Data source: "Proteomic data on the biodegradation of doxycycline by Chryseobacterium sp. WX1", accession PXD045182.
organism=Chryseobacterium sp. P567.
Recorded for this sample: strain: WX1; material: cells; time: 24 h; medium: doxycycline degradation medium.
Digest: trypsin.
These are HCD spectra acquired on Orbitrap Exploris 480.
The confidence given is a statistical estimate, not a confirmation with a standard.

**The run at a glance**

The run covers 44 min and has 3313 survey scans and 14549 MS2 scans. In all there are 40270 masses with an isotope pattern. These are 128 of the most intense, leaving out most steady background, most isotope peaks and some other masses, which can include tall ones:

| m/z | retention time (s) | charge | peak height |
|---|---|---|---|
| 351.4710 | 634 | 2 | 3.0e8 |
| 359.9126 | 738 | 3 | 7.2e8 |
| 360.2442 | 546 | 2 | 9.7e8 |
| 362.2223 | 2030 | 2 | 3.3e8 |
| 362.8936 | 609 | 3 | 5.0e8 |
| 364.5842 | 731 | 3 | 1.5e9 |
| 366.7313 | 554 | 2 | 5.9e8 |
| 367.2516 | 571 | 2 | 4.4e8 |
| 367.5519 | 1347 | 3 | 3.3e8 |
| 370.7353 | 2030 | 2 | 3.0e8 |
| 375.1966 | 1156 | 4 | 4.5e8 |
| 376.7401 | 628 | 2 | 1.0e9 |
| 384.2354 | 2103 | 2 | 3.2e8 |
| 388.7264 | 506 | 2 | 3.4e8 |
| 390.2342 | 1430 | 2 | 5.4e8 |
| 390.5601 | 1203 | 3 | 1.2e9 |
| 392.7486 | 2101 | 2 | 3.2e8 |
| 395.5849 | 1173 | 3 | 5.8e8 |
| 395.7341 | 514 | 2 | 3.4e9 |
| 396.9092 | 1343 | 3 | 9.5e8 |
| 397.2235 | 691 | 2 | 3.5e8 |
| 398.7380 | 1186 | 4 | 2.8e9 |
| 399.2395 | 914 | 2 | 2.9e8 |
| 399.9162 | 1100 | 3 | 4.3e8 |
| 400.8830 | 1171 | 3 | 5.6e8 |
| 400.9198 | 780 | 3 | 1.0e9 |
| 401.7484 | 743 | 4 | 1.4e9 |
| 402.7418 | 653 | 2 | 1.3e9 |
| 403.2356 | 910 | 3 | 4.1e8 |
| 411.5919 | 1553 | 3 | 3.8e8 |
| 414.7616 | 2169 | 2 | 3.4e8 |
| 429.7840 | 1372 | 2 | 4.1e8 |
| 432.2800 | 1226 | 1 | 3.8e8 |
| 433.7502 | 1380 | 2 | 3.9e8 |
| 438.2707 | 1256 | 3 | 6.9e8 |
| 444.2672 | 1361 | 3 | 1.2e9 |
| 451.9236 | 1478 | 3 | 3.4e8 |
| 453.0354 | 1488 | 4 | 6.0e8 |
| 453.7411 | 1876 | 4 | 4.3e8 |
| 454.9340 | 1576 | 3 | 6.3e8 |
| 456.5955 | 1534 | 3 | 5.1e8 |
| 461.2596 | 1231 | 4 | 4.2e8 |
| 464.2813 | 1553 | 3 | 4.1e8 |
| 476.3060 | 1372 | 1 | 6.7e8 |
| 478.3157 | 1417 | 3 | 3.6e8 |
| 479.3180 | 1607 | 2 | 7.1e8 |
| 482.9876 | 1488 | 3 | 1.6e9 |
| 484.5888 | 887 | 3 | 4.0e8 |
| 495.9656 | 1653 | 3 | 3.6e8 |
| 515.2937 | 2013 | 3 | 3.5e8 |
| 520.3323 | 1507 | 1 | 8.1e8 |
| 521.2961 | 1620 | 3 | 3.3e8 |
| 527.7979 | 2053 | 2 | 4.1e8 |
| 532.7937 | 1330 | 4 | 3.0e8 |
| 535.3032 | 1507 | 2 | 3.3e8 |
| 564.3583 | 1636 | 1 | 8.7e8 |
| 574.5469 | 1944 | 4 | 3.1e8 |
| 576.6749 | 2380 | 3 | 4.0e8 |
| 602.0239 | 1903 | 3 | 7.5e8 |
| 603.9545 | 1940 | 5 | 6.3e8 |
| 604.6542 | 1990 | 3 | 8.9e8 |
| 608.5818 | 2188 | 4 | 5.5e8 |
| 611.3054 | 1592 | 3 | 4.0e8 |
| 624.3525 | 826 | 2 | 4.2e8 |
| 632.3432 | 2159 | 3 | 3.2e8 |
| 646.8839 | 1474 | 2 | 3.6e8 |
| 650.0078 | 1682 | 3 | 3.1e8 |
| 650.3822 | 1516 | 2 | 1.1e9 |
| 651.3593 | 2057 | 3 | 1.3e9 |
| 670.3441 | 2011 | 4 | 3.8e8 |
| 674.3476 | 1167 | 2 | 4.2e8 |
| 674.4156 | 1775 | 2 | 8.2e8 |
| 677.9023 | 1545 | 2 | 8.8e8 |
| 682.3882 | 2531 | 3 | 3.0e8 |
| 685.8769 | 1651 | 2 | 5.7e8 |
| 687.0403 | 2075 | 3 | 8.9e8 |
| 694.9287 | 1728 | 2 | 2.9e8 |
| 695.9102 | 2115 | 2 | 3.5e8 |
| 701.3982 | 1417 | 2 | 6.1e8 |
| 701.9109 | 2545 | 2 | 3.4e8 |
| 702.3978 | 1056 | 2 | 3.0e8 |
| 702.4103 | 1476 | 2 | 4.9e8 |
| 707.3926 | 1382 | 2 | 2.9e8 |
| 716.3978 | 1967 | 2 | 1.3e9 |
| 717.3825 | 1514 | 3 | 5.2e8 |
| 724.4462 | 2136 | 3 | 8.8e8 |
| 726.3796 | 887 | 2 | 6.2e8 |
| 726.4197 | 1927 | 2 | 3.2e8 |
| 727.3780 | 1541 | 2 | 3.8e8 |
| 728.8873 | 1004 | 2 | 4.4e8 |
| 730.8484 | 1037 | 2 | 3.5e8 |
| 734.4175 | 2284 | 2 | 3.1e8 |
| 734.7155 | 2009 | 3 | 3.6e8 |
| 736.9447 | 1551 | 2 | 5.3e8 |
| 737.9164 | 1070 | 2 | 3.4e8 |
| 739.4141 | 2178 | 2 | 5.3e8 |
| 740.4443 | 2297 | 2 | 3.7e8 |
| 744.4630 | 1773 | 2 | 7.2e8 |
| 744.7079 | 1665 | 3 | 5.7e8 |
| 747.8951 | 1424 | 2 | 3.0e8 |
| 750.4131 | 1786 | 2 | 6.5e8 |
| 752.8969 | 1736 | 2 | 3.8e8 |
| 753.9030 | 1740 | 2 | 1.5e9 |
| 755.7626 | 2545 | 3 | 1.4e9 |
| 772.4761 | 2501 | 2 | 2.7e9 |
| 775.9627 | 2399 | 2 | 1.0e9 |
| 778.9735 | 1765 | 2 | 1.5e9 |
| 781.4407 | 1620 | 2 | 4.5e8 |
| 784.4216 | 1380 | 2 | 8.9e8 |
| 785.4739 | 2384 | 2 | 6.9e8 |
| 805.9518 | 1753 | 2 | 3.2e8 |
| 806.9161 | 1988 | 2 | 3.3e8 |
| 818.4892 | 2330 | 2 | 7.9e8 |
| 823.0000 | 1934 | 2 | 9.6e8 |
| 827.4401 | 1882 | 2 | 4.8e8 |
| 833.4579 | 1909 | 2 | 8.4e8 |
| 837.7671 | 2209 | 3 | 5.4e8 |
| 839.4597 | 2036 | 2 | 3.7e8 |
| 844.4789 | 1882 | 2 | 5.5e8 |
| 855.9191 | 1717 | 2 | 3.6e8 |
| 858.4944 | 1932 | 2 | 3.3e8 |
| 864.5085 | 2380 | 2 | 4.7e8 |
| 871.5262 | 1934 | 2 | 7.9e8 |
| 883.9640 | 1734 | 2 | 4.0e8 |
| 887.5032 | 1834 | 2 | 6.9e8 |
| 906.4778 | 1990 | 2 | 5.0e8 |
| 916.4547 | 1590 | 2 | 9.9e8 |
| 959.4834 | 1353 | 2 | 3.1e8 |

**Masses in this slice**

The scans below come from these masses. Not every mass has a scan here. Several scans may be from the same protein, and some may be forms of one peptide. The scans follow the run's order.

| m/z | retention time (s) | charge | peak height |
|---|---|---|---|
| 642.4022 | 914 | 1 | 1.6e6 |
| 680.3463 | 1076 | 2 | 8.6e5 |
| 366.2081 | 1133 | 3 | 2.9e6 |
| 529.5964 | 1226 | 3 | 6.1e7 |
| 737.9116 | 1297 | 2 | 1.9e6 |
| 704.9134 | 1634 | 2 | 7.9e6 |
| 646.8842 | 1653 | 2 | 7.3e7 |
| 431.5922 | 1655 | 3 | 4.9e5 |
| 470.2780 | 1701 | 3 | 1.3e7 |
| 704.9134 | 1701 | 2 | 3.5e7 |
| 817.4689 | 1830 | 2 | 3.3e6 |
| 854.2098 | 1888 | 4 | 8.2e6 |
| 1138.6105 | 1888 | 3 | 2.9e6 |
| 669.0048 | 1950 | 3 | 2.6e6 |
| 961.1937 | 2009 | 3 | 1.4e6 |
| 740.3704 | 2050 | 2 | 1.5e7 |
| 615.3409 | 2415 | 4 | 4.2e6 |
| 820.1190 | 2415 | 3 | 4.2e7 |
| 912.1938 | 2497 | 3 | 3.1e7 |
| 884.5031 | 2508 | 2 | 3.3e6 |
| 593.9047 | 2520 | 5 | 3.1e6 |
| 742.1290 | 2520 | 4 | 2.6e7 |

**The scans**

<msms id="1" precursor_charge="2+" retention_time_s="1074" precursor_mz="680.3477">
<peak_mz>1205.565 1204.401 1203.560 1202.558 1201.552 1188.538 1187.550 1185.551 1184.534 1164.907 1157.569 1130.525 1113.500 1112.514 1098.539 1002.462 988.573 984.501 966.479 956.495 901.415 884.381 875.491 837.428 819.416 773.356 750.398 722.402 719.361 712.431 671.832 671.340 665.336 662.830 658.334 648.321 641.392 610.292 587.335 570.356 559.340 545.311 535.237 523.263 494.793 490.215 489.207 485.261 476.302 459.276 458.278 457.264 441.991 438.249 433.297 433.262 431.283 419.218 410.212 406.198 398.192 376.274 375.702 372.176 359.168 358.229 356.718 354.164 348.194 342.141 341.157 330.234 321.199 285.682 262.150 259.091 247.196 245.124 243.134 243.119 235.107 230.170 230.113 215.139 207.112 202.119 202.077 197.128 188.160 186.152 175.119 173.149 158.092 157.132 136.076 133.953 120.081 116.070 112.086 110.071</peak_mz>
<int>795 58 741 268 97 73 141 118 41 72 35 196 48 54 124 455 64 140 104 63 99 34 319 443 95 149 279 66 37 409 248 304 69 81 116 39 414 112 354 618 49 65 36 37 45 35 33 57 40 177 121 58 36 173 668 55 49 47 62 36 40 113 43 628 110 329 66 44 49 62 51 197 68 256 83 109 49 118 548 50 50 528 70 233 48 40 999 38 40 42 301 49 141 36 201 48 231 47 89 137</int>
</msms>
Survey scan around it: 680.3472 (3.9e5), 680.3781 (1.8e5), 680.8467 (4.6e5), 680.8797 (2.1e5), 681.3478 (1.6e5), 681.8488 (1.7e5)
Labelled peaks: {"175.12": "y1", "262.15": "y2", "523.26": "y4", "610.29": "y5", "773.36": "y6", "901.42": "y7", "1002.46": "y8", "358.23": "b1", "459.28": "b2", "587.34": "b3", "750.40": "b4", "837.43": "b5", "984.50": "b6", "1098.54": "b7", "158.09": "y1-NH3", "245.12": "y2-NH3", "359.17": "y3-NH3", "884.38": "y7-NH3", "819.42": "b5-H2O", "966.48": "b6-H2O", "330.23": "a1", "431.28": "a2", "559.34": "a3", "722.40": "a4", "671.34": "precursor-H2O++", "671.83": "precursor-NH3++", "112.09": "immonium R-NH3", "120.08": "immonium F", "136.08": "immonium Y", "230.17": "intact tag"}
Peptide call: [+229.1629]-QTQYSFNSR 99%
Source protein: OsmC family peroxiredoxin (EU348_17860, A0A411DRE4, Chryseobacterium indologenes)

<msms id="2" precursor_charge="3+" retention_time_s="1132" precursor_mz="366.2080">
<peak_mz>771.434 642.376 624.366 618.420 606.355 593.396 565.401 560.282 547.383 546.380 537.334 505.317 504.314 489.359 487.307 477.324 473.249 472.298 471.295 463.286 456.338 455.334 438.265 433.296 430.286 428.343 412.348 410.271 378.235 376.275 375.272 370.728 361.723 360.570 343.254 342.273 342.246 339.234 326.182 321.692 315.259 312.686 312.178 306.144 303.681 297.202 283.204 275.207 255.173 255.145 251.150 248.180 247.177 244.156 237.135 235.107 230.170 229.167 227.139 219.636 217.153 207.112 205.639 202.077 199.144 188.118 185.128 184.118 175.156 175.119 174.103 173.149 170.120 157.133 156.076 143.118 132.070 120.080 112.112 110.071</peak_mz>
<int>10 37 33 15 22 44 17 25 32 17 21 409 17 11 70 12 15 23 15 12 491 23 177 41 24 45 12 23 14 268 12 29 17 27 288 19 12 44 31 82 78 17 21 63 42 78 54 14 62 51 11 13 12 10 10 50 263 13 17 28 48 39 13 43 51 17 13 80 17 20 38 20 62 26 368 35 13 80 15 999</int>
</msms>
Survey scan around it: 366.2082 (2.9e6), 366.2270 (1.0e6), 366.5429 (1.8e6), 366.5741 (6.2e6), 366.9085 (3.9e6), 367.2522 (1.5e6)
Labelled peaks: {"156.08": "y1", "255.15": "y2", "326.18": "y3", "473.25": "y4", "560.28": "y5", "184.12": "b1++", "438.27": "b2", "219.64": "b2++", "537.33": "b3", "624.37": "b4", "312.69": "b4++", "771.43": "b5", "237.14": "y2-H2O", "606.36": "b4-H2O", "303.68": "b4-H2O++", "339.23": "a1", "410.27": "a2", "306.14": "SFA internal", "110.07": "immonium H", "120.08": "immonium F", "230.17": "intact tag"}
Peptide call: [+229.1629]-HAVSFAVH 99%
Source protein: Asparagine--tRNA ligase (asnS, A0A411DJV4, Chryseobacterium indologenes)

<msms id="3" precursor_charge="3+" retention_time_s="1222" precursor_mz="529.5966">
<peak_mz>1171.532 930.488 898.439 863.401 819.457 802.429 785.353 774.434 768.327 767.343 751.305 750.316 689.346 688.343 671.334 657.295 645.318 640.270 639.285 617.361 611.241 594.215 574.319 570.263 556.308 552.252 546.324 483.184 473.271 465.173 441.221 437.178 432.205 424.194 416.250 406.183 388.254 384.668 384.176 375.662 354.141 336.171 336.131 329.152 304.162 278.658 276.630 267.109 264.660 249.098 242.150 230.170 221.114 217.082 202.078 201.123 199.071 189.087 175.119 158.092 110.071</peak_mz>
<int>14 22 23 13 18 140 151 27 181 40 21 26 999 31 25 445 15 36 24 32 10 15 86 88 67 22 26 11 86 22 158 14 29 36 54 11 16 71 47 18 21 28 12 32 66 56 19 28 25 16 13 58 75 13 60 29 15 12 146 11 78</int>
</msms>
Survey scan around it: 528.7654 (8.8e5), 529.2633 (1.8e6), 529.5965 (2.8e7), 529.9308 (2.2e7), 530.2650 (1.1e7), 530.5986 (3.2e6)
Labelled peaks: {"175.12": "y1", "304.16": "y2", "441.22": "y3", "221.11": "y3++", "570.26": "y4", "657.30": "y5", "329.15": "y5++", "785.35": "y6", "898.44": "y7", "1171.53": "y10", "416.25": "b1", "473.27": "b2", "574.32": "b3", "689.35": "b4", "802.43": "b5", "930.49": "b6", "158.09": "y1-NH3", "424.19": "y3-NH3", "552.25": "y4-H2O", "276.63": "y4-H2O++", "639.29": "y5-H2O", "640.27": "y5-NH3", "767.34": "y6-H2O", "768.33": "y6-NH3", "384.18": "y6-H2O++", "384.67": "y6-NH3++", "556.31": "b3-H2O", "671.33": "b4-H2O", "388.25": "a1", "546.32": "a3", "774.43": "a5", "189.09": "TD-CO internal", "199.07": "TD-H2O internal", "217.08": "TD internal", "242.15": "LQ internal", "249.10": "EH-H2O internal", "267.11": "EH internal", "336.13": "SEH-H2O internal", "354.14": "SEH internal", "483.18": "SEHE internal", "110.07": "immonium H", "230.17": "intact tag"}
Peptide call: [+229.1629]-WGTDLQSEHER 99%
Source protein: Asparagine--tRNA ligase (asnS, A0A411DJV4, Chryseobacterium indologenes)

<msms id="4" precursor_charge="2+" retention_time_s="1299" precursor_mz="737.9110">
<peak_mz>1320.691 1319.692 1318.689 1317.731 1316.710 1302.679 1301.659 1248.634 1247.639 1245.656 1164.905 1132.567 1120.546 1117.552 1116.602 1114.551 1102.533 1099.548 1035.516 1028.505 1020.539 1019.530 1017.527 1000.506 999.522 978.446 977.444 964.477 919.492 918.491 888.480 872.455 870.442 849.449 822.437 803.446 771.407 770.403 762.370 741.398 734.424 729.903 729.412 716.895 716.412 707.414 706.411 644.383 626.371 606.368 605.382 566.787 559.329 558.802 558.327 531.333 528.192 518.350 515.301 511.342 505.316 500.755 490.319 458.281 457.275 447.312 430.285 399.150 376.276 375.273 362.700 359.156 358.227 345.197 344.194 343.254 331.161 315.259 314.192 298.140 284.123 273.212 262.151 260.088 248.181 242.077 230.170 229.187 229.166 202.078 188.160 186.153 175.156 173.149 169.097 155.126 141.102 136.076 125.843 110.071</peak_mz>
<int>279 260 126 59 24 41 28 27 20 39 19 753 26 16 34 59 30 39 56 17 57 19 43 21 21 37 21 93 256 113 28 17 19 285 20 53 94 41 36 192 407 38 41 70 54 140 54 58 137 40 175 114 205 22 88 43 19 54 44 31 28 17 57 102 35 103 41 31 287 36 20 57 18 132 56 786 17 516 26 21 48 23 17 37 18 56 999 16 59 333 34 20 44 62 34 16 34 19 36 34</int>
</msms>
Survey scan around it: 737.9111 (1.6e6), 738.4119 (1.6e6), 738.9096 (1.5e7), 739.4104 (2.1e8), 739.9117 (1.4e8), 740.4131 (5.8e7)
Labelled peaks: {"376.28": "y1", "447.31": "y2", "518.35": "y3", "605.38": "y4", "734.42": "y5", "849.45": "y6", "964.48": "y7", "1035.52": "y8", "1132.57": "y9", "566.79": "y9++", "343.25": "b1", "511.34": "b3", "626.37": "b4", "741.40": "b5", "870.44": "b6", "1028.51": "b8", "1099.55": "b9", "430.29": "y2-NH3", "716.41": "y5-H2O", "1114.55": "y9-H2O", "315.26": "a1", "141.10": "PA-CO internal", "169.10": "PA internal", "284.12": "PAD internal", "359.16": "ESAA internal", "399.15": "PADN[+0.9840] internal", "528.19": "PADN[+0.9840]E internal", "230.17": "intact tag"}
Peptide call: [+229.1629]-IPADN[+0.9840]ESAAK[+229.1629] 99%
Source protein: Dienelactone hydrolase family protein (EU348_07185, A0A411DKU0, Chryseobacterium indologenes)

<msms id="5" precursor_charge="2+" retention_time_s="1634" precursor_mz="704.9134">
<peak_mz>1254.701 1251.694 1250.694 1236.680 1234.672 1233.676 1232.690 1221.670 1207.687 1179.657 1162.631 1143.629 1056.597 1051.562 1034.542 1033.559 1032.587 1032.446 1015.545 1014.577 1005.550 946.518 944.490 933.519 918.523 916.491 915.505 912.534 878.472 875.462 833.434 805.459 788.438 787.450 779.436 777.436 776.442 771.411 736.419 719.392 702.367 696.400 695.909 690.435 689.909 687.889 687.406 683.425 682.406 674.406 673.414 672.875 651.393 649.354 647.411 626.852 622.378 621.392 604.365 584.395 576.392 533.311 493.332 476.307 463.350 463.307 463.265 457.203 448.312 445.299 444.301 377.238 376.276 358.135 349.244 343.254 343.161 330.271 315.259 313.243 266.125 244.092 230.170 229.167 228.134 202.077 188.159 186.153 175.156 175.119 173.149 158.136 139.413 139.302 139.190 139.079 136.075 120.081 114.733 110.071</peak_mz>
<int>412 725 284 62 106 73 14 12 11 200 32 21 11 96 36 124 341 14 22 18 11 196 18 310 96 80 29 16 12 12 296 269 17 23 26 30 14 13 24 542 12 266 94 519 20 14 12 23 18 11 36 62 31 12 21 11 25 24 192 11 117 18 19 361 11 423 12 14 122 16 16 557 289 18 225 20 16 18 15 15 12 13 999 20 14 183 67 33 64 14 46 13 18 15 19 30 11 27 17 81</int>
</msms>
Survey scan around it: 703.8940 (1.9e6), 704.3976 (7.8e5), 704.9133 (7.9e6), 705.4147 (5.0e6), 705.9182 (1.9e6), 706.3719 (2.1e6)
Labelled peaks: {"376.28": "y1", "463.31": "y2", "576.39": "y3", "690.44": "y4", "805.46": "y5", "933.52": "y6", "1032.59": "y7", "377.24": "b1", "476.31": "b2", "604.37": "b3", "719.39": "b4", "833.43": "b5", "946.52": "b6", "1033.56": "b7", "445.30": "y2-H2O", "673.41": "y4-NH3", "787.45": "y5-H2O", "788.44": "y5-NH3", "915.51": "y6-H2O", "916.49": "y6-NH3", "1014.58": "y7-H2O", "702.37": "b4-NH3", "1015.55": "b7-H2O", "349.24": "a1", "448.31": "a2", "918.52": "a6", "1005.55": "a7", "695.91": "precursor-H2O++", "696.40": "precursor-NH3++", "228.13": "VQ internal", "244.09": "QD internal", "343.16": "VQD internal", "358.14": "QDN internal", "457.20": "VQDN internal", "120.08": "immonium F", "230.17": "intact tag"}
Peptide call: [+229.1629]-FVQDNISK[+229.1629] 99%
Source protein: dTDP-4-dehydrorhamnose 3,5-epimerase (rfbC, A0AAD0YSL5, Chryseobacterium indologenes)

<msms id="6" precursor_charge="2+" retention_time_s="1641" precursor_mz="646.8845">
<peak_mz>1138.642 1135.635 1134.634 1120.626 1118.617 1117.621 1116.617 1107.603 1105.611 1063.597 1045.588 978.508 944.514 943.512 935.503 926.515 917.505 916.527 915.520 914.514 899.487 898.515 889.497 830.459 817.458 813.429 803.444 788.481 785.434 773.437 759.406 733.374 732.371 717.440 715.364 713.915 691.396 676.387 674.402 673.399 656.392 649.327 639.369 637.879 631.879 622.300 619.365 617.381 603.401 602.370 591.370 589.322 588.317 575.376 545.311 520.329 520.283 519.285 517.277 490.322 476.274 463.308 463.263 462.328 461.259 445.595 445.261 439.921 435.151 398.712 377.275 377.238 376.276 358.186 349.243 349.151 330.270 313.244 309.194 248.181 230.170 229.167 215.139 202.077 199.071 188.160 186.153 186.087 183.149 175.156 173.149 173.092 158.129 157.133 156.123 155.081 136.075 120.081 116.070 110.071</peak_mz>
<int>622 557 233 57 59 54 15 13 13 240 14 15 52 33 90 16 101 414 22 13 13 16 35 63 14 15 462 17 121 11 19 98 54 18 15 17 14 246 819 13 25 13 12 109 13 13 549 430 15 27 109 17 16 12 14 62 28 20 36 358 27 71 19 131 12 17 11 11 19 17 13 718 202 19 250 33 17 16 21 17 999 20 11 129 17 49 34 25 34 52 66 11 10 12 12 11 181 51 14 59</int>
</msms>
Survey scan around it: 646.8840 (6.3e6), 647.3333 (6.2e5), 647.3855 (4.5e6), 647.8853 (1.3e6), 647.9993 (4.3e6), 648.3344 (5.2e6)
Labelled peaks: {"376.28": "y1", "463.31": "y2", "520.33": "y3", "617.38": "y4", "309.19": "y4++", "674.40": "y5", "803.44": "y6", "916.53": "y7", "377.24": "b1", "490.32": "b2", "619.37": "b3", "676.39": "b4", "773.44": "b5", "830.46": "b6", "656.39": "y5-H2O", "785.43": "y6-H2O", "898.52": "y7-H2O", "899.49": "b7-H2O", "349.24": "a1", "462.33": "a2", "591.37": "a3", "637.88": "precursor-H2O++", "155.08": "GP internal", "120.08": "immonium F", "230.17": "intact tag"}
Peptide call: [+229.1629]-FIEGPGSK[+229.1629] 99%
Source protein: Aminomethyltransferase (gcvT, A0A411DM20, Chryseobacterium indologenes)

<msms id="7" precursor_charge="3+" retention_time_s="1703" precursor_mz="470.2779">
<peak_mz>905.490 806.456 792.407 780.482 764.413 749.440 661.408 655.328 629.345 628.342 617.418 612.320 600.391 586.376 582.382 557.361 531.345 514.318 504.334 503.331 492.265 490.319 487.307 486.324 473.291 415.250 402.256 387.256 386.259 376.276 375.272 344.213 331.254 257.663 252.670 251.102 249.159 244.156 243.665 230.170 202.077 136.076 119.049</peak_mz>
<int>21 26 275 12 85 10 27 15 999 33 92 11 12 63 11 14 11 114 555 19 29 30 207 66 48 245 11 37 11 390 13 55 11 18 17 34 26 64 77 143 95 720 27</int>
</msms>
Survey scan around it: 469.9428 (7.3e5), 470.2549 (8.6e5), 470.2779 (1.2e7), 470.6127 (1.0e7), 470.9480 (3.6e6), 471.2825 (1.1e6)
Labelled peaks: {"376.28": "y1", "504.33": "y2", "252.67": "y2++", "617.42": "y3", "780.48": "y4", "344.21": "b1", "415.25": "b2", "514.32": "b3", "629.35": "b4", "792.41": "b5", "905.49": "b6", "487.31": "y2-NH3", "244.16": "y2-NH3++", "600.39": "y3-NH3", "612.32": "b4-NH3", "387.26": "a2", "486.32": "a3", "764.41": "a5", "136.08": "immonium Y", "230.17": "intact tag"}
Peptide call: [+229.1629]-NAVDYLQK[+229.1629] 99%
Source protein: UPF0246 protein EU348_10470 (yaaA, A0A411DML3, Chryseobacterium indologenes)

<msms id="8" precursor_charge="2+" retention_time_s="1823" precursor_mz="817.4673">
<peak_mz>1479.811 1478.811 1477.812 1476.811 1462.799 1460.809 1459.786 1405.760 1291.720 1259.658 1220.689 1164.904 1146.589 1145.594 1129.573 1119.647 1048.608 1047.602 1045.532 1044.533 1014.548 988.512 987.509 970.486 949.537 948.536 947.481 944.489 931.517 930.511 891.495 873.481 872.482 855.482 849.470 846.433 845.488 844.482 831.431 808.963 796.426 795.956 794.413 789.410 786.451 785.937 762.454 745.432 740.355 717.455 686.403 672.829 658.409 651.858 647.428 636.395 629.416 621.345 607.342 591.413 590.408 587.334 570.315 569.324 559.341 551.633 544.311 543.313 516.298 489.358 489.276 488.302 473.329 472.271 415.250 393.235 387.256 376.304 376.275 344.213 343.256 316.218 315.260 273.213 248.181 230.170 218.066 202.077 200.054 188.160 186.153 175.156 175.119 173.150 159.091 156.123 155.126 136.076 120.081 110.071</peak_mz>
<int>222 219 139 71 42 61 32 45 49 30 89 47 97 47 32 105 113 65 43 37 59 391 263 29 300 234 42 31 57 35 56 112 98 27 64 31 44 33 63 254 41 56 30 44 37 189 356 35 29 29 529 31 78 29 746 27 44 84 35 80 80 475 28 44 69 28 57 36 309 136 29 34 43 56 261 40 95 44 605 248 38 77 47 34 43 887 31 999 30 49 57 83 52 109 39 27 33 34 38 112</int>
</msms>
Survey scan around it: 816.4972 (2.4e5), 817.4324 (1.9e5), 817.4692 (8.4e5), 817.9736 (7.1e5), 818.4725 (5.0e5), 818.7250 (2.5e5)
Labelled peaks: {"376.28": "y1", "489.36": "y2", "590.41": "y3", "647.43": "y4", "762.45": "y5", "948.54": "y6", "1047.60": "y7", "344.21": "b1", "415.25": "b2", "516.30": "b3", "587.33": "b4", "686.40": "b5", "872.48": "b6", "987.51": "b7", "1044.53": "b8", "629.42": "y4-H2O", "745.43": "y5-NH3", "931.52": "y6-NH3", "569.32": "b4-H2O", "970.49": "b7-NH3", "316.22": "a1", "387.26": "a2", "488.30": "a3", "559.34": "a4", "658.41": "a5", "844.48": "a6", "808.96": "precursor-NH3++", "159.09": "immonium W", "230.17": "intact tag", "1045.53": "b8 iso1"}
Peptide call: [+229.1629]-NATAVWN[+0.9840]GTIK[+229.1629] 99%
Source protein: OsmC family peroxiredoxin (EU348_17860, A0A411DRE4, Chryseobacterium indologenes)

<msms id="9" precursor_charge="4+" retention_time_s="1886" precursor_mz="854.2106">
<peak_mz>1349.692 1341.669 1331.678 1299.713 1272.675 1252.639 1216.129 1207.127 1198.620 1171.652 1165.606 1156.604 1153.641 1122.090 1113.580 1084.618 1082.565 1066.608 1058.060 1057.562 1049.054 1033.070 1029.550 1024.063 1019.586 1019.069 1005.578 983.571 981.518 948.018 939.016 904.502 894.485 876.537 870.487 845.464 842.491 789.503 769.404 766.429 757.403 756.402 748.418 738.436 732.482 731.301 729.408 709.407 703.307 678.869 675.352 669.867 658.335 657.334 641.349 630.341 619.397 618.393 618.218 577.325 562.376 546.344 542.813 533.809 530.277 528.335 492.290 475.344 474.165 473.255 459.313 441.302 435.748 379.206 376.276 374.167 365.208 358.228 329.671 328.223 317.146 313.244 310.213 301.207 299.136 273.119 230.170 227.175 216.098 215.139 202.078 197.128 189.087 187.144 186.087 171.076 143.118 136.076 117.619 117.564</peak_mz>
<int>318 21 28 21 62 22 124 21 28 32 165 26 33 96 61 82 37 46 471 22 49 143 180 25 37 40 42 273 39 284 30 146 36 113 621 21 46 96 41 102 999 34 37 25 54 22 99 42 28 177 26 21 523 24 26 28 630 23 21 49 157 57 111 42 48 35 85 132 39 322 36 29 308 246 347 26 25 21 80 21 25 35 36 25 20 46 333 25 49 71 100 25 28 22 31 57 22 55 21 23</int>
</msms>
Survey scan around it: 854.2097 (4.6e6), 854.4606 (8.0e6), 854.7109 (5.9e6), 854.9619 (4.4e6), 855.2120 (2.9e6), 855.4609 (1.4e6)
Labelled peaks: {"376.28": "y1", "475.34": "y2", "562.38": "y3", "619.40": "y4", "732.48": "y5", "789.50": "y6", "876.54": "y7", "1005.58": "y8", "1165.61": "y9", "1252.64": "y10", "1349.69": "y11", "675.35": "y11++", "904.50": "y13++", "948.02": "y14++", "1029.55": "y15++", "1058.06": "y16++", "1122.09": "y17++", "1216.13": "y19++", "1272.68": "y20++", "301.21": "b1", "358.23": "b2", "473.26": "b3", "530.28": "b4", "658.34": "b5", "757.40": "b6", "870.49": "b7", "983.57": "b8", "1084.62": "b9", "1171.65": "b10", "1299.71": "b11", "1033.07": "b16++", "1341.67": "b22++", "1331.68": "y11-H2O", "845.46": "y12-NH3++", "939.02": "y14-H2O++", "1049.05": "y16-H2O++", "1113.58": "y17-NH3++", "1156.60": "y18-H2O++", "1207.13": "y19-H2O++", "1066.61": "b9-H2O", "1153.64": "b10-H2O", "1024.06": "b16-H2O++", "630.34": "a5", "729.41": "a6", "842.49": "a7", "171.08": "TS-H2O internal", "186.09": "GQ internal", "187.14": "LT-CO internal", "189.09": "TS internal", "197.13": "LT-H2O internal", "215.14": "LT internal", "216.10": "SQ internal", "227.18": "IL internal", "273.12": "SQG internal", "299.14": "TSQ-H2O internal", "310.21": "ILT-H2O internal", "317.15": "TSQ internal", "328.22": "ILT internal", "374.17": "TSQG internal", "441.30": "TK[+229.1629]-H2O internal", "459.31": "TK[+229.1629] internal", "474.17": "PSC[+57.0215]E internal", "528.34": "STK[+229.1629]-H2O internal", "546.34": "STK[+229.1629] internal", "618.22": "PSC[+57.0215]ESG internal", "709.41": "YSTK[+229.1629] internal", "136.08": "immonium Y", "230.17": "intact tag"}
Peptide call: [+229.1629]-AGN[+0.9840]GQVILTSQGYSTK[+229.1629]PSC[+57.0215]ESGIGSVK[+229.1629] 99%
Source protein: DUF1508 domain-containing protein (EU348_21925, A0A411DTM2, Chryseobacterium indologenes)

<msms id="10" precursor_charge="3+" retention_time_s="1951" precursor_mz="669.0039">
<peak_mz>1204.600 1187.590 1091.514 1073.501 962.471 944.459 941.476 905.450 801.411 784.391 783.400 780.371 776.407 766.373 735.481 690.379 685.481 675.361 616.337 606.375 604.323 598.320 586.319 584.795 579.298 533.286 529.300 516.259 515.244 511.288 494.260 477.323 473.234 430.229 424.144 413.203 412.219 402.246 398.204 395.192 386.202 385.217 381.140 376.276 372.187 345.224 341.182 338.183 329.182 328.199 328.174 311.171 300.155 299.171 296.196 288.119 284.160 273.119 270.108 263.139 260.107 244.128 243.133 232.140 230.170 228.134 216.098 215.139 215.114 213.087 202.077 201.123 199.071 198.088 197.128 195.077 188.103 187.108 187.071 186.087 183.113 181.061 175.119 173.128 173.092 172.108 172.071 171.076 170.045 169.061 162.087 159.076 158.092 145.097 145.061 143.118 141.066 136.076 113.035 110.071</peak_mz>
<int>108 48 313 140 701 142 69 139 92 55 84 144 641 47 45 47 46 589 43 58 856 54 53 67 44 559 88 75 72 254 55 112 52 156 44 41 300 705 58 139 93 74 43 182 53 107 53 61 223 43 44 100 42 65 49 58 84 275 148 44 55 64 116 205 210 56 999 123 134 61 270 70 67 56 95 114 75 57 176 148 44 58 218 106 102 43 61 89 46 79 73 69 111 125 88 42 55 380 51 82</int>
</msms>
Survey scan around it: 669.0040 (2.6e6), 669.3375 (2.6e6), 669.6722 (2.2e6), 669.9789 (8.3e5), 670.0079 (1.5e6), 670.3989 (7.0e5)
Labelled peaks: {"175.12": "y1", "232.14": "y2", "345.22": "y3", "402.25": "y4", "533.29": "y5", "604.32": "y6", "675.36": "y7", "338.18": "y7++", "776.41": "y8", "905.45": "y9", "962.47": "y10", "1091.51": "y11", "1204.60": "y12", "216.10": "b2", "329.18": "b3", "430.23": "b4", "529.30": "b5", "801.41": "b8", "158.09": "y1-NH3", "215.11": "y2-NH3", "328.20": "y3-NH3", "385.22": "y4-NH3", "516.26": "y5-NH3", "944.46": "y10-H2O", "1073.50": "y11-H2O", "198.09": "b2-H2O", "199.07": "b2-NH3", "311.17": "b3-H2O", "412.22": "b4-H2O", "413.20": "b4-NH3", "511.29": "b5-H2O", "598.32": "b6-H2O", "783.40": "b8-H2O", "784.39": "b8-NH3", "188.10": "a2", "145.06": "SG internal", "145.10": "TA-CO internal", "159.08": "EG-CO internal", "169.06": "EG-H2O internal", "173.09": "TA internal", "173.13": "TV-CO internal", "183.11": "TV-H2O internal", "186.09": "GQ internal", "187.07": "EG internal", "187.11": "VS internal", "197.13": "LT-H2O internal", "201.12": "TV internal", "215.14": "LT internal", "228.13": "NL internal", "243.13": "LE internal", "244.13": "VSG internal", "260.11": "AMG internal", "270.11": "GET-H2O internal", "273.12": "SGQ internal", "288.12": "GET internal", "299.17": "GQL internal", "300.16": "LEG internal", "372.19": "VSGQ internal", "386.20": "SGQL internal"}
Peptide call: TNLTVSGQLEGETAAMGLGR 99%
Source protein: Asparagine--tRNA ligase (asnS, A0A411DJV4, Chryseobacterium indologenes)

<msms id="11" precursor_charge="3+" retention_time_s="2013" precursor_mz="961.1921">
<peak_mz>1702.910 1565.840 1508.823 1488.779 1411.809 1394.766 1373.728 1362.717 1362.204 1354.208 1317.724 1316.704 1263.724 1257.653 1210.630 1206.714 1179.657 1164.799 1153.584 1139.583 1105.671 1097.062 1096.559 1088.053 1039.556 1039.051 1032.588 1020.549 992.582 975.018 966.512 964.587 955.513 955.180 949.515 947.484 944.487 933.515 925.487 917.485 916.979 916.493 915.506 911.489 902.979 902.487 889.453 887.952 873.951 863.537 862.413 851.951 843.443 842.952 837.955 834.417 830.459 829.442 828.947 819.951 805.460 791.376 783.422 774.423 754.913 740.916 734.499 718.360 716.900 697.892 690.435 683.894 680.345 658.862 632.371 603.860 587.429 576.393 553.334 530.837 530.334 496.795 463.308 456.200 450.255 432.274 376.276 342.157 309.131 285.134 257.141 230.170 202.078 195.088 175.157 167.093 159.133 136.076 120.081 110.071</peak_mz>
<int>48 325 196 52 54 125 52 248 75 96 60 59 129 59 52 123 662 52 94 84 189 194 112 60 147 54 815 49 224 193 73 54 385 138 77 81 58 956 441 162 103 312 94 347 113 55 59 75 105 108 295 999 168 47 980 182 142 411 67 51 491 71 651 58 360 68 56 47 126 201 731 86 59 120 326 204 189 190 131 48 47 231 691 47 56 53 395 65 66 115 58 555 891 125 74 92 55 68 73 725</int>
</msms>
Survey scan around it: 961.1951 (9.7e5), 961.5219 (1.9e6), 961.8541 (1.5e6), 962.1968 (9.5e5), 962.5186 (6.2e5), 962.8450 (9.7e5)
Relative to scan 5, this peptide measures about 1472.74 Da heavier. The peaks in common include that scan's y1, y2, y3, y4, y5, y6 and y7.
Labelled peaks: {"376.28": "y1", "463.31": "y2", "576.39": "y3", "690.44": "y4", "805.46": "y5", "933.52": "y6", "1032.59": "y7", "1179.66": "y8", "1316.70": "y9", "658.86": "y9++", "1373.73": "y10", "587.43": "b1", "734.50": "b2", "863.54": "b3", "432.27": "b3++", "992.58": "b4", "496.80": "b4++", "1105.67": "b5", "553.33": "b5++", "1206.71": "b6", "603.86": "b6++", "1263.72": "b7", "632.37": "b7++", "1394.77": "b8", "697.89": "b8++", "1508.82": "b9", "754.91": "b9++", "1565.84": "b10", "783.42": "b10++", "1702.91": "b11", "851.95": "b11++", "925.49": "b12++", "975.02": "b13++", "1039.05": "b14++", "1096.56": "b15++", "1153.58": "b16++", "915.51": "y6-H2O", "916.49": "y6-NH3", "774.42": "b10-H2O++", "842.95": "b11-H2O++", "843.44": "b11-NH3++", "916.98": "b12-NH3++", "966.51": "b13-NH3++", "1088.05": "b15-NH3++", "964.59": "a4", "955.18": "precursor-H2O+++", "955.51": "precursor-NH3+++", "167.09": "GH-CO internal", "195.09": "GH internal", "257.14": "HF-CO internal", "285.13": "HF internal", "309.13": "NGH internal", "342.16": "GHF internal", "456.20": "NGHF internal", "110.07": "immonium H", "120.08": "immonium F", "230.17": "intact tag", "917.49": "b12-NH3++ iso1", "1097.06": "b15++ iso1"}
Peptide call: [+229.1629]-K[+229.1629]FEELTGMNGHFVQDNISK[+229.1629] 99%
Source protein: dTDP-4-dehydrorhamnose 3,5-epimerase (rfbC, A0AAD0YSL5, Chryseobacterium indologenes)

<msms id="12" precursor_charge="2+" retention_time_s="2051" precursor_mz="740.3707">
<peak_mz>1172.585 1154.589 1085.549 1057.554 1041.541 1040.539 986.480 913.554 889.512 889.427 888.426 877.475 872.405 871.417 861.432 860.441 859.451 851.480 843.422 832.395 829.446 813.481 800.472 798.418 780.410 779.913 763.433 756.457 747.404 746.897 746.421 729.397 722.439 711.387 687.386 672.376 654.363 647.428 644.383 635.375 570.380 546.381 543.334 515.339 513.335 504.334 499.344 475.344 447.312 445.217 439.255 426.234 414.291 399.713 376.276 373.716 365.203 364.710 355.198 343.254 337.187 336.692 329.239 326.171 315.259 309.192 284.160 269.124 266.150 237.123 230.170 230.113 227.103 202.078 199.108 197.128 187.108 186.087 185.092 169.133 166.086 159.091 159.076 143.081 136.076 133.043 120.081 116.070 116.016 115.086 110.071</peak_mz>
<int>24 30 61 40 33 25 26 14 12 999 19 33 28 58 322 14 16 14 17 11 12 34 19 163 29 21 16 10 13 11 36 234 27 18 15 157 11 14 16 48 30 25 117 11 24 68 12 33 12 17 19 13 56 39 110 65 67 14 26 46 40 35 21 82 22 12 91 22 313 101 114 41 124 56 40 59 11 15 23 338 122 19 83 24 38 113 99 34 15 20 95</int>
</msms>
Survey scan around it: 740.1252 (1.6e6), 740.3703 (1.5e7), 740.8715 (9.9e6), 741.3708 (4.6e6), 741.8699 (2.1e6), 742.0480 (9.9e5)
Labelled peaks: {"166.09": "y1", "237.12": "y2", "343.25": "b1", "414.29": "b2", "543.33": "b3", "672.38": "b4", "729.40": "b5", "889.43": "b6", "986.48": "b7", "1085.55": "b8", "1172.59": "b9", "654.36": "b4-H2O", "711.39": "b5-H2O", "871.42": "b6-H2O", "315.26": "a1", "515.34": "a3", "644.38": "a4", "861.43": "a6", "1057.55": "a8", "230.11": "SAA internal", "266.15": "PVS-H2O internal", "284.16": "PVS internal", "355.20": "PVSA internal", "426.23": "PVSAA internal", "120.08": "immonium F", "133.04": "immonium C(cam)", "230.17": "intact tag"}
Peptide call: [+229.1629]-IAEEGC[+57.0215]PVSAAF 99%
Source protein: OsmC family peroxiredoxin (EU348_17860, A0A411DRE4, Chryseobacterium indologenes)

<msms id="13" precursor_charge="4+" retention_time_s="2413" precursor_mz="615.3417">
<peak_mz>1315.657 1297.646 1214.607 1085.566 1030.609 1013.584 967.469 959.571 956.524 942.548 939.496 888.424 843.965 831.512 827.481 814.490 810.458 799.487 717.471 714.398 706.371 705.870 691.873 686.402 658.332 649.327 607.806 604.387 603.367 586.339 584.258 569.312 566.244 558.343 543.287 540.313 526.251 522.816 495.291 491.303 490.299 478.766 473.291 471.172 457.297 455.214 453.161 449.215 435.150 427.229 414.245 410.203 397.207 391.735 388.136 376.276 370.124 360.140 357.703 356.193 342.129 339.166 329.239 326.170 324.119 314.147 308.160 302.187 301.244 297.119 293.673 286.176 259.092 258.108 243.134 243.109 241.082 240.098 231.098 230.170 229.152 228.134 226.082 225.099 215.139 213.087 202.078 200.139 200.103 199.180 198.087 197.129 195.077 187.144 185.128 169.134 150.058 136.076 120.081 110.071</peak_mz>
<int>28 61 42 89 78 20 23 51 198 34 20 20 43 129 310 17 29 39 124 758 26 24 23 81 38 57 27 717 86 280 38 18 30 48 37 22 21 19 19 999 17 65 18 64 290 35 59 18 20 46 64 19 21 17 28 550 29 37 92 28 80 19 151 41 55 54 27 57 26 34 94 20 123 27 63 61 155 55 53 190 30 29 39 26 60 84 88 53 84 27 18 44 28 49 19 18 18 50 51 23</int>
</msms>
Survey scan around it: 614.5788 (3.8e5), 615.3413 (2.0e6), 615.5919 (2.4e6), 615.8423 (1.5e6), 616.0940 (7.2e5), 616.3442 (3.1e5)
Labelled peaks: {"376.28": "y1", "491.30": "y2", "604.39": "y3", "717.47": "y4", "831.51": "y5", "959.57": "y6", "1030.61": "y7", "329.24": "b1", "457.30": "b2", "586.34": "b3", "714.40": "b4", "827.48": "b5", "956.52": "b6", "1085.57": "b7", "1214.61": "b8", "1315.66": "b9", "473.29": "y2-H2O", "814.49": "y5-NH3", "942.55": "y6-NH3", "1013.58": "y7-NH3", "569.31": "b3-NH3", "810.46": "b5-NH3", "939.50": "b6-NH3", "1297.65": "b9-H2O", "301.24": "a1", "558.34": "a3", "686.40": "a4", "799.49": "a5", "185.13": "LA internal", "187.14": "TL-CO internal", "197.13": "TL-H2O internal", "200.10": "AQ internal", "200.14": "NL-CO internal", "213.09": "ET-H2O internal", "215.14": "TL internal", "228.13": "NL internal", "231.10": "ET internal", "240.10": "QE-H2O internal", "241.08": "EE-H2O internal", "243.11": "QN internal", "243.13": "IE internal", "258.11": "QE internal", "259.09": "EE internal", "286.18": "TLA internal", "314.15": "AQN internal", "342.13": "EET-H2O internal", "356.19": "QNL internal", "360.14": "EET internal", "370.12": "EEE-H2O internal", "388.14": "EEE internal", "427.23": "LAQN internal", "230.17": "intact tag"}
Peptide call: [+229.1629]-VQEQIEEETLAQNLIDK[+229.1629] 99%
Source protein: Ferritin (EG352_05005, A0A1Z3W1B4, Chryseobacterium indologenes)

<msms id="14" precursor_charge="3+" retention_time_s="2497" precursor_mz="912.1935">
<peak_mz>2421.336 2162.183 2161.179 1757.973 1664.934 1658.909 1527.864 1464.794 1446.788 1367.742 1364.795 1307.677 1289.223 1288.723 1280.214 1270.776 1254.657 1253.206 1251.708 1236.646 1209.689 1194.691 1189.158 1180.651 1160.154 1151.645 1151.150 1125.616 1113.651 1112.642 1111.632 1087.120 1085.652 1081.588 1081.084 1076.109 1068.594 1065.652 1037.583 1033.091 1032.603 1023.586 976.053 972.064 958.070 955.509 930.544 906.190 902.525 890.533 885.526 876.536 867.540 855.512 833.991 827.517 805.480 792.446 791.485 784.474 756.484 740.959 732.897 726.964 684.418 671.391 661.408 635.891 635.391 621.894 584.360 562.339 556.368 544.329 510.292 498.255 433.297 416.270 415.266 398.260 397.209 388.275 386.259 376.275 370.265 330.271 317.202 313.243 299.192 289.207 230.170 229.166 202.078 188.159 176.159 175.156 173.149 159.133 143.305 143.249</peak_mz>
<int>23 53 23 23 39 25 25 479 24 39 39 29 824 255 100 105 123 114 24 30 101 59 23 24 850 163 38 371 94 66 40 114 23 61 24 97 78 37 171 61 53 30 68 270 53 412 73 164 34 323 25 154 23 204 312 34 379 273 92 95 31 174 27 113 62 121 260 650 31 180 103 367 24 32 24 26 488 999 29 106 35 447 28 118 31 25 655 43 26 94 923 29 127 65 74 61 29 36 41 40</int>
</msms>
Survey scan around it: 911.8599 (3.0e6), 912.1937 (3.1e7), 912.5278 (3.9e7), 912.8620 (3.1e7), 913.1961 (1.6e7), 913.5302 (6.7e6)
Labelled peaks: nothing assigned
Peptide call: no confident match

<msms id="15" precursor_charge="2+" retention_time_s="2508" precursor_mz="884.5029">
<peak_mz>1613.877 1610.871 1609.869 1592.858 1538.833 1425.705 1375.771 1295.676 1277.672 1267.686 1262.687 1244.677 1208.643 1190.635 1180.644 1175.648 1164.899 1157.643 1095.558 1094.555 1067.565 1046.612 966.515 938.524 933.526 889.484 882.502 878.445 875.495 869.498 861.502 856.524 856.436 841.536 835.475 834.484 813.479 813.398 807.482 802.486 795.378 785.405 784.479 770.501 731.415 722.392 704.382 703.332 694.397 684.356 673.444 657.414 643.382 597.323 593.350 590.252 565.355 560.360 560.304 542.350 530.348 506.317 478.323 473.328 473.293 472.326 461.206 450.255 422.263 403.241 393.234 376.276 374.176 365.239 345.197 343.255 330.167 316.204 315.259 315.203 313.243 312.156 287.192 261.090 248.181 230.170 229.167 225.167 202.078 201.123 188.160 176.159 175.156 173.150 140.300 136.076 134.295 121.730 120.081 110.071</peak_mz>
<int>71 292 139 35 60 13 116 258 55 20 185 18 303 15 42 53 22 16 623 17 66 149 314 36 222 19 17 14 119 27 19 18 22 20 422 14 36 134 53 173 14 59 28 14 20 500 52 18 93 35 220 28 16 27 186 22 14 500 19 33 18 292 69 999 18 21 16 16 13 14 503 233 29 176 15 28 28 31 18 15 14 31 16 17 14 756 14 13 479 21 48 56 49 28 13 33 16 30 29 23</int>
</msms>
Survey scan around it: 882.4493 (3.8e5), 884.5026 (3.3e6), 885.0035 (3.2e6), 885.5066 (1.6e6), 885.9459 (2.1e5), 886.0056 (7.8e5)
Labelled peaks: {"376.28": "y1", "473.33": "y2", "560.36": "y3", "673.44": "y4", "802.49": "y5", "933.53": "y6", "1046.61": "y7", "1175.65": "y8", "1262.69": "y9", "1375.77": "y10", "393.23": "b1", "506.32": "b2", "593.35": "b3", "722.39": "b4", "835.48": "b5", "966.52": "b6", "1095.56": "b7", "1208.64": "b8", "1295.68": "b9", "542.35": "y3-H2O", "784.48": "y5-H2O", "1157.64": "y8-H2O", "1244.68": "y9-H2O", "704.38": "b4-H2O", "1190.64": "b8-H2O", "1277.67": "b9-H2O", "365.24": "a1", "478.32": "a2", "565.36": "a3", "694.40": "a4", "807.48": "a5", "938.52": "a6", "1067.57": "a7", "1180.64": "a8", "1267.69": "a9", "875.50": "precursor-H2O++", "201.12": "LS internal", "261.09": "ME internal", "312.16": "LSE-H2O internal", "330.17": "LSE internal", "374.18": "ELM internal", "461.21": "SELM internal", "136.08": "immonium Y", "230.17": "intact tag"}
Peptide call: [+229.1629]-YLSELMEISPK[+229.1629] 99%
Source protein: UPF0246 protein EU348_10470 (yaaA, A0A411DML3, Chryseobacterium indologenes)

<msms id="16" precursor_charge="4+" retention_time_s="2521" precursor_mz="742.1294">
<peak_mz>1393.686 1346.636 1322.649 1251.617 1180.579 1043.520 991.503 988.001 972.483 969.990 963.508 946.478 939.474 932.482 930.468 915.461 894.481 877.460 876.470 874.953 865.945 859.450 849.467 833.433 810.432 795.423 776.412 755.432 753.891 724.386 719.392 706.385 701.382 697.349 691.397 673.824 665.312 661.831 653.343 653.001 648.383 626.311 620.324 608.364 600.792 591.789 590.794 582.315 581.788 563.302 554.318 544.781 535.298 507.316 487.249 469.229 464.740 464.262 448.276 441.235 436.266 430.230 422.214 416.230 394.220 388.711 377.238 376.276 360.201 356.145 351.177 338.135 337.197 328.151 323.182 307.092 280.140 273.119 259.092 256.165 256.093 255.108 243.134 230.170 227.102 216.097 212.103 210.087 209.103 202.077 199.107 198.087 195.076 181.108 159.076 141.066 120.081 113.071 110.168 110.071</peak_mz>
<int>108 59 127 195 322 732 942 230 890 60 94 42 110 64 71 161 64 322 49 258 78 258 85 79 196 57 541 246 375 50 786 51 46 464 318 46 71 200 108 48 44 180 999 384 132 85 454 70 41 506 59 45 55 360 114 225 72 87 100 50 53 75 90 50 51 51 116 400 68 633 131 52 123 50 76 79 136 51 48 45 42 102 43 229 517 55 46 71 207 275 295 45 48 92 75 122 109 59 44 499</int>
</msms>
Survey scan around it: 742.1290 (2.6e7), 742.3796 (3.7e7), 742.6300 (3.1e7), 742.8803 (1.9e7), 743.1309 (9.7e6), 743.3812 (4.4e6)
Labelled peaks: {"376.28": "y1", "507.32": "y2", "608.36": "y3", "755.43": "y4", "915.46": "y5", "972.48": "y6", "1043.52": "y7", "1180.58": "y8", "590.79": "y8++", "1251.62": "y9", "626.31": "y9++", "1322.65": "y10", "661.83": "y10++", "1393.69": "y11", "697.35": "y11++", "753.89": "y12++", "810.43": "y13++", "874.95": "y14++", "939.47": "y15++", "988.00": "y16++", "377.24": "b1", "448.28": "b2", "563.30": "b3", "620.32": "b4", "719.39": "b5", "776.41": "b6", "877.46": "b7", "991.50": "b8", "1346.64": "b11", "581.79": "y8-H2O++", "865.95": "y14-H2O++", "930.47": "y15-H2O++", "701.38": "b5-H2O", "859.45": "b7-H2O", "691.40": "a5", "849.47": "a7", "963.51": "a8", "141.07": "GT-H2O internal", "159.08": "GT internal", "181.11": "AH-CO internal", "198.09": "TN-H2O internal", "199.11": "PE-CO internal", "209.10": "AH internal", "212.10": "NP internal", "216.10": "TN internal", "227.10": "PE internal", "243.13": "EL internal", "255.11": "GTN-H2O internal", "256.17": "LAA internal", "259.09": "EE internal", "273.12": "GTN internal", "280.14": "AAH internal", "338.14": "PEE-H2O internal", "351.18": "AAAH internal", "356.15": "PEE internal", "469.23": "PEEL internal", "582.32": "PEELL internal", "110.07": "immonium H", "120.08": "immonium F", "230.17": "intact tag"}
Peptide call: [+229.1629]-FADGVGTNPEELLAAAHAGC[+57.0215]FTMK[+229.1629] 99%
Source protein: OsmC family peroxiredoxin (EU348_17860, A0A411DRE4, Chryseobacterium indologenes)

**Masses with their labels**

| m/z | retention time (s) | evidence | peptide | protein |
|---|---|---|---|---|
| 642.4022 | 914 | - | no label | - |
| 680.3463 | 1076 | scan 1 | [+229.1629]-QTQYSFNSR | OsmC family peroxiredoxin (A0A411DRE4) |
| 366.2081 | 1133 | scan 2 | [+229.1629]-HAVSFAVH | asnS |
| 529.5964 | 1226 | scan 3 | [+229.1629]-WGTDLQSEHER | asnS |
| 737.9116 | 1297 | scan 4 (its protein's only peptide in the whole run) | [+229.1629]-IPADN[+0.9840]ESAAK[+229.1629] | Dienelactone hydrolase family protein (A0A411DKU0) (rests on one peptide) |
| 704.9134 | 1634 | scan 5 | [+229.1629]-FVQDNISK[+229.1629] | rfbC |
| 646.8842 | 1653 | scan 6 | [+229.1629]-FIEGPGSK[+229.1629] | gcvT |
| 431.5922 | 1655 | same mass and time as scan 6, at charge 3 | [+229.1629]-FIEGPGSK[+229.1629] | gcvT |
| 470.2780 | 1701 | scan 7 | [+229.1629]-NAVDYLQK[+229.1629] | yaaA |
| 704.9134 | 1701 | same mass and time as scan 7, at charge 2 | [+229.1629]-NAVDYLQK[+229.1629] | yaaA |
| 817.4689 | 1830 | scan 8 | [+229.1629]-NATAVWN[+0.9840]GTIK[+229.1629] | OsmC family peroxiredoxin (A0A411DRE4) |
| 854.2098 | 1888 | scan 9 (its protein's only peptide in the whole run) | [+229.1629]-AGN[+0.9840]GQVILTSQGYSTK[+229.1629]PSC[+57.0215]ESGIGSVK[+229.1629] | DUF1508 domain-containing protein (A0A411DTM2) (rests on one peptide) |
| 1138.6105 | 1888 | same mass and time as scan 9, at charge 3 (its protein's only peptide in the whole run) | [+229.1629]-AGN[+0.9840]GQVILTSQGYSTK[+229.1629]PSC[+57.0215]ESGIGSVK[+229.1629] | DUF1508 domain-containing protein (A0A411DTM2) (rests on one peptide) |
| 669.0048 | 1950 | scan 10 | TNLTVSGQLEGETAAMGLGR | asnS |
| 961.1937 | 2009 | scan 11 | [+229.1629]-K[+229.1629]FEELTGMNGHFVQDNISK[+229.1629] | rfbC |
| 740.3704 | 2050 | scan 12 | [+229.1629]-IAEEGC[+57.0215]PVSAAF | OsmC family peroxiredoxin (A0A411DRE4) |
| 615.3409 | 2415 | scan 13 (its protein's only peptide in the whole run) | [+229.1629]-VQEQIEEETLAQNLIDK[+229.1629] | Ferritin (A0A1Z3W1B4) (rests on one peptide) |
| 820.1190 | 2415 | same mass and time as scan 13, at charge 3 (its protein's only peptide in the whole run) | [+229.1629]-VQEQIEEETLAQNLIDK[+229.1629] | Ferritin (A0A1Z3W1B4) (rests on one peptide) |
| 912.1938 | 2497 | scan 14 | no label | - |
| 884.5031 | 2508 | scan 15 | [+229.1629]-YLSELMEISPK[+229.1629] | yaaA |
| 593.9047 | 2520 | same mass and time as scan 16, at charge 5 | [+229.1629]-FADGVGTNPEELLAAAHAGC[+57.0215]FTMK[+229.1629] | OsmC family peroxiredoxin (A0A411DRE4) |
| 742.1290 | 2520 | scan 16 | [+229.1629]-FADGVGTNPEELLAAAHAGC[+57.0215]FTMK[+229.1629] | OsmC family peroxiredoxin (A0A411DRE4) |

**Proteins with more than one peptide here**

- Scans 1, 8, 12 and 16: 4 peptides of OsmC family peroxiredoxin (EU348_17860, A0A411DRE4, Chryseobacterium indologenes). These scans cover residues 4-14, 29-61 and 116-127 of its 139 residues.
- Scans 2, 3 and 10: 3 peptides of Asparagine--tRNA ligase (asnS, A0A411DJV4, Chryseobacterium indologenes). These scans cover residues 140-147, 204-223 and 349-359 of its 482 residues.
- Scans 5 and 11: 2 peptides of dTDP-4-dehydrorhamnose 3,5-epimerase (rfbC, A0AAD0YSL5, Chryseobacterium indologenes). These scans cover residues 34-52 of its 181 residues.
- Scans 7 and 15: 2 peptides of UPF0246 protein EU348_10470 (yaaA, A0A411DML3, Chryseobacterium indologenes). These scans cover residues 45-55 and 99-106 of its 252 residues.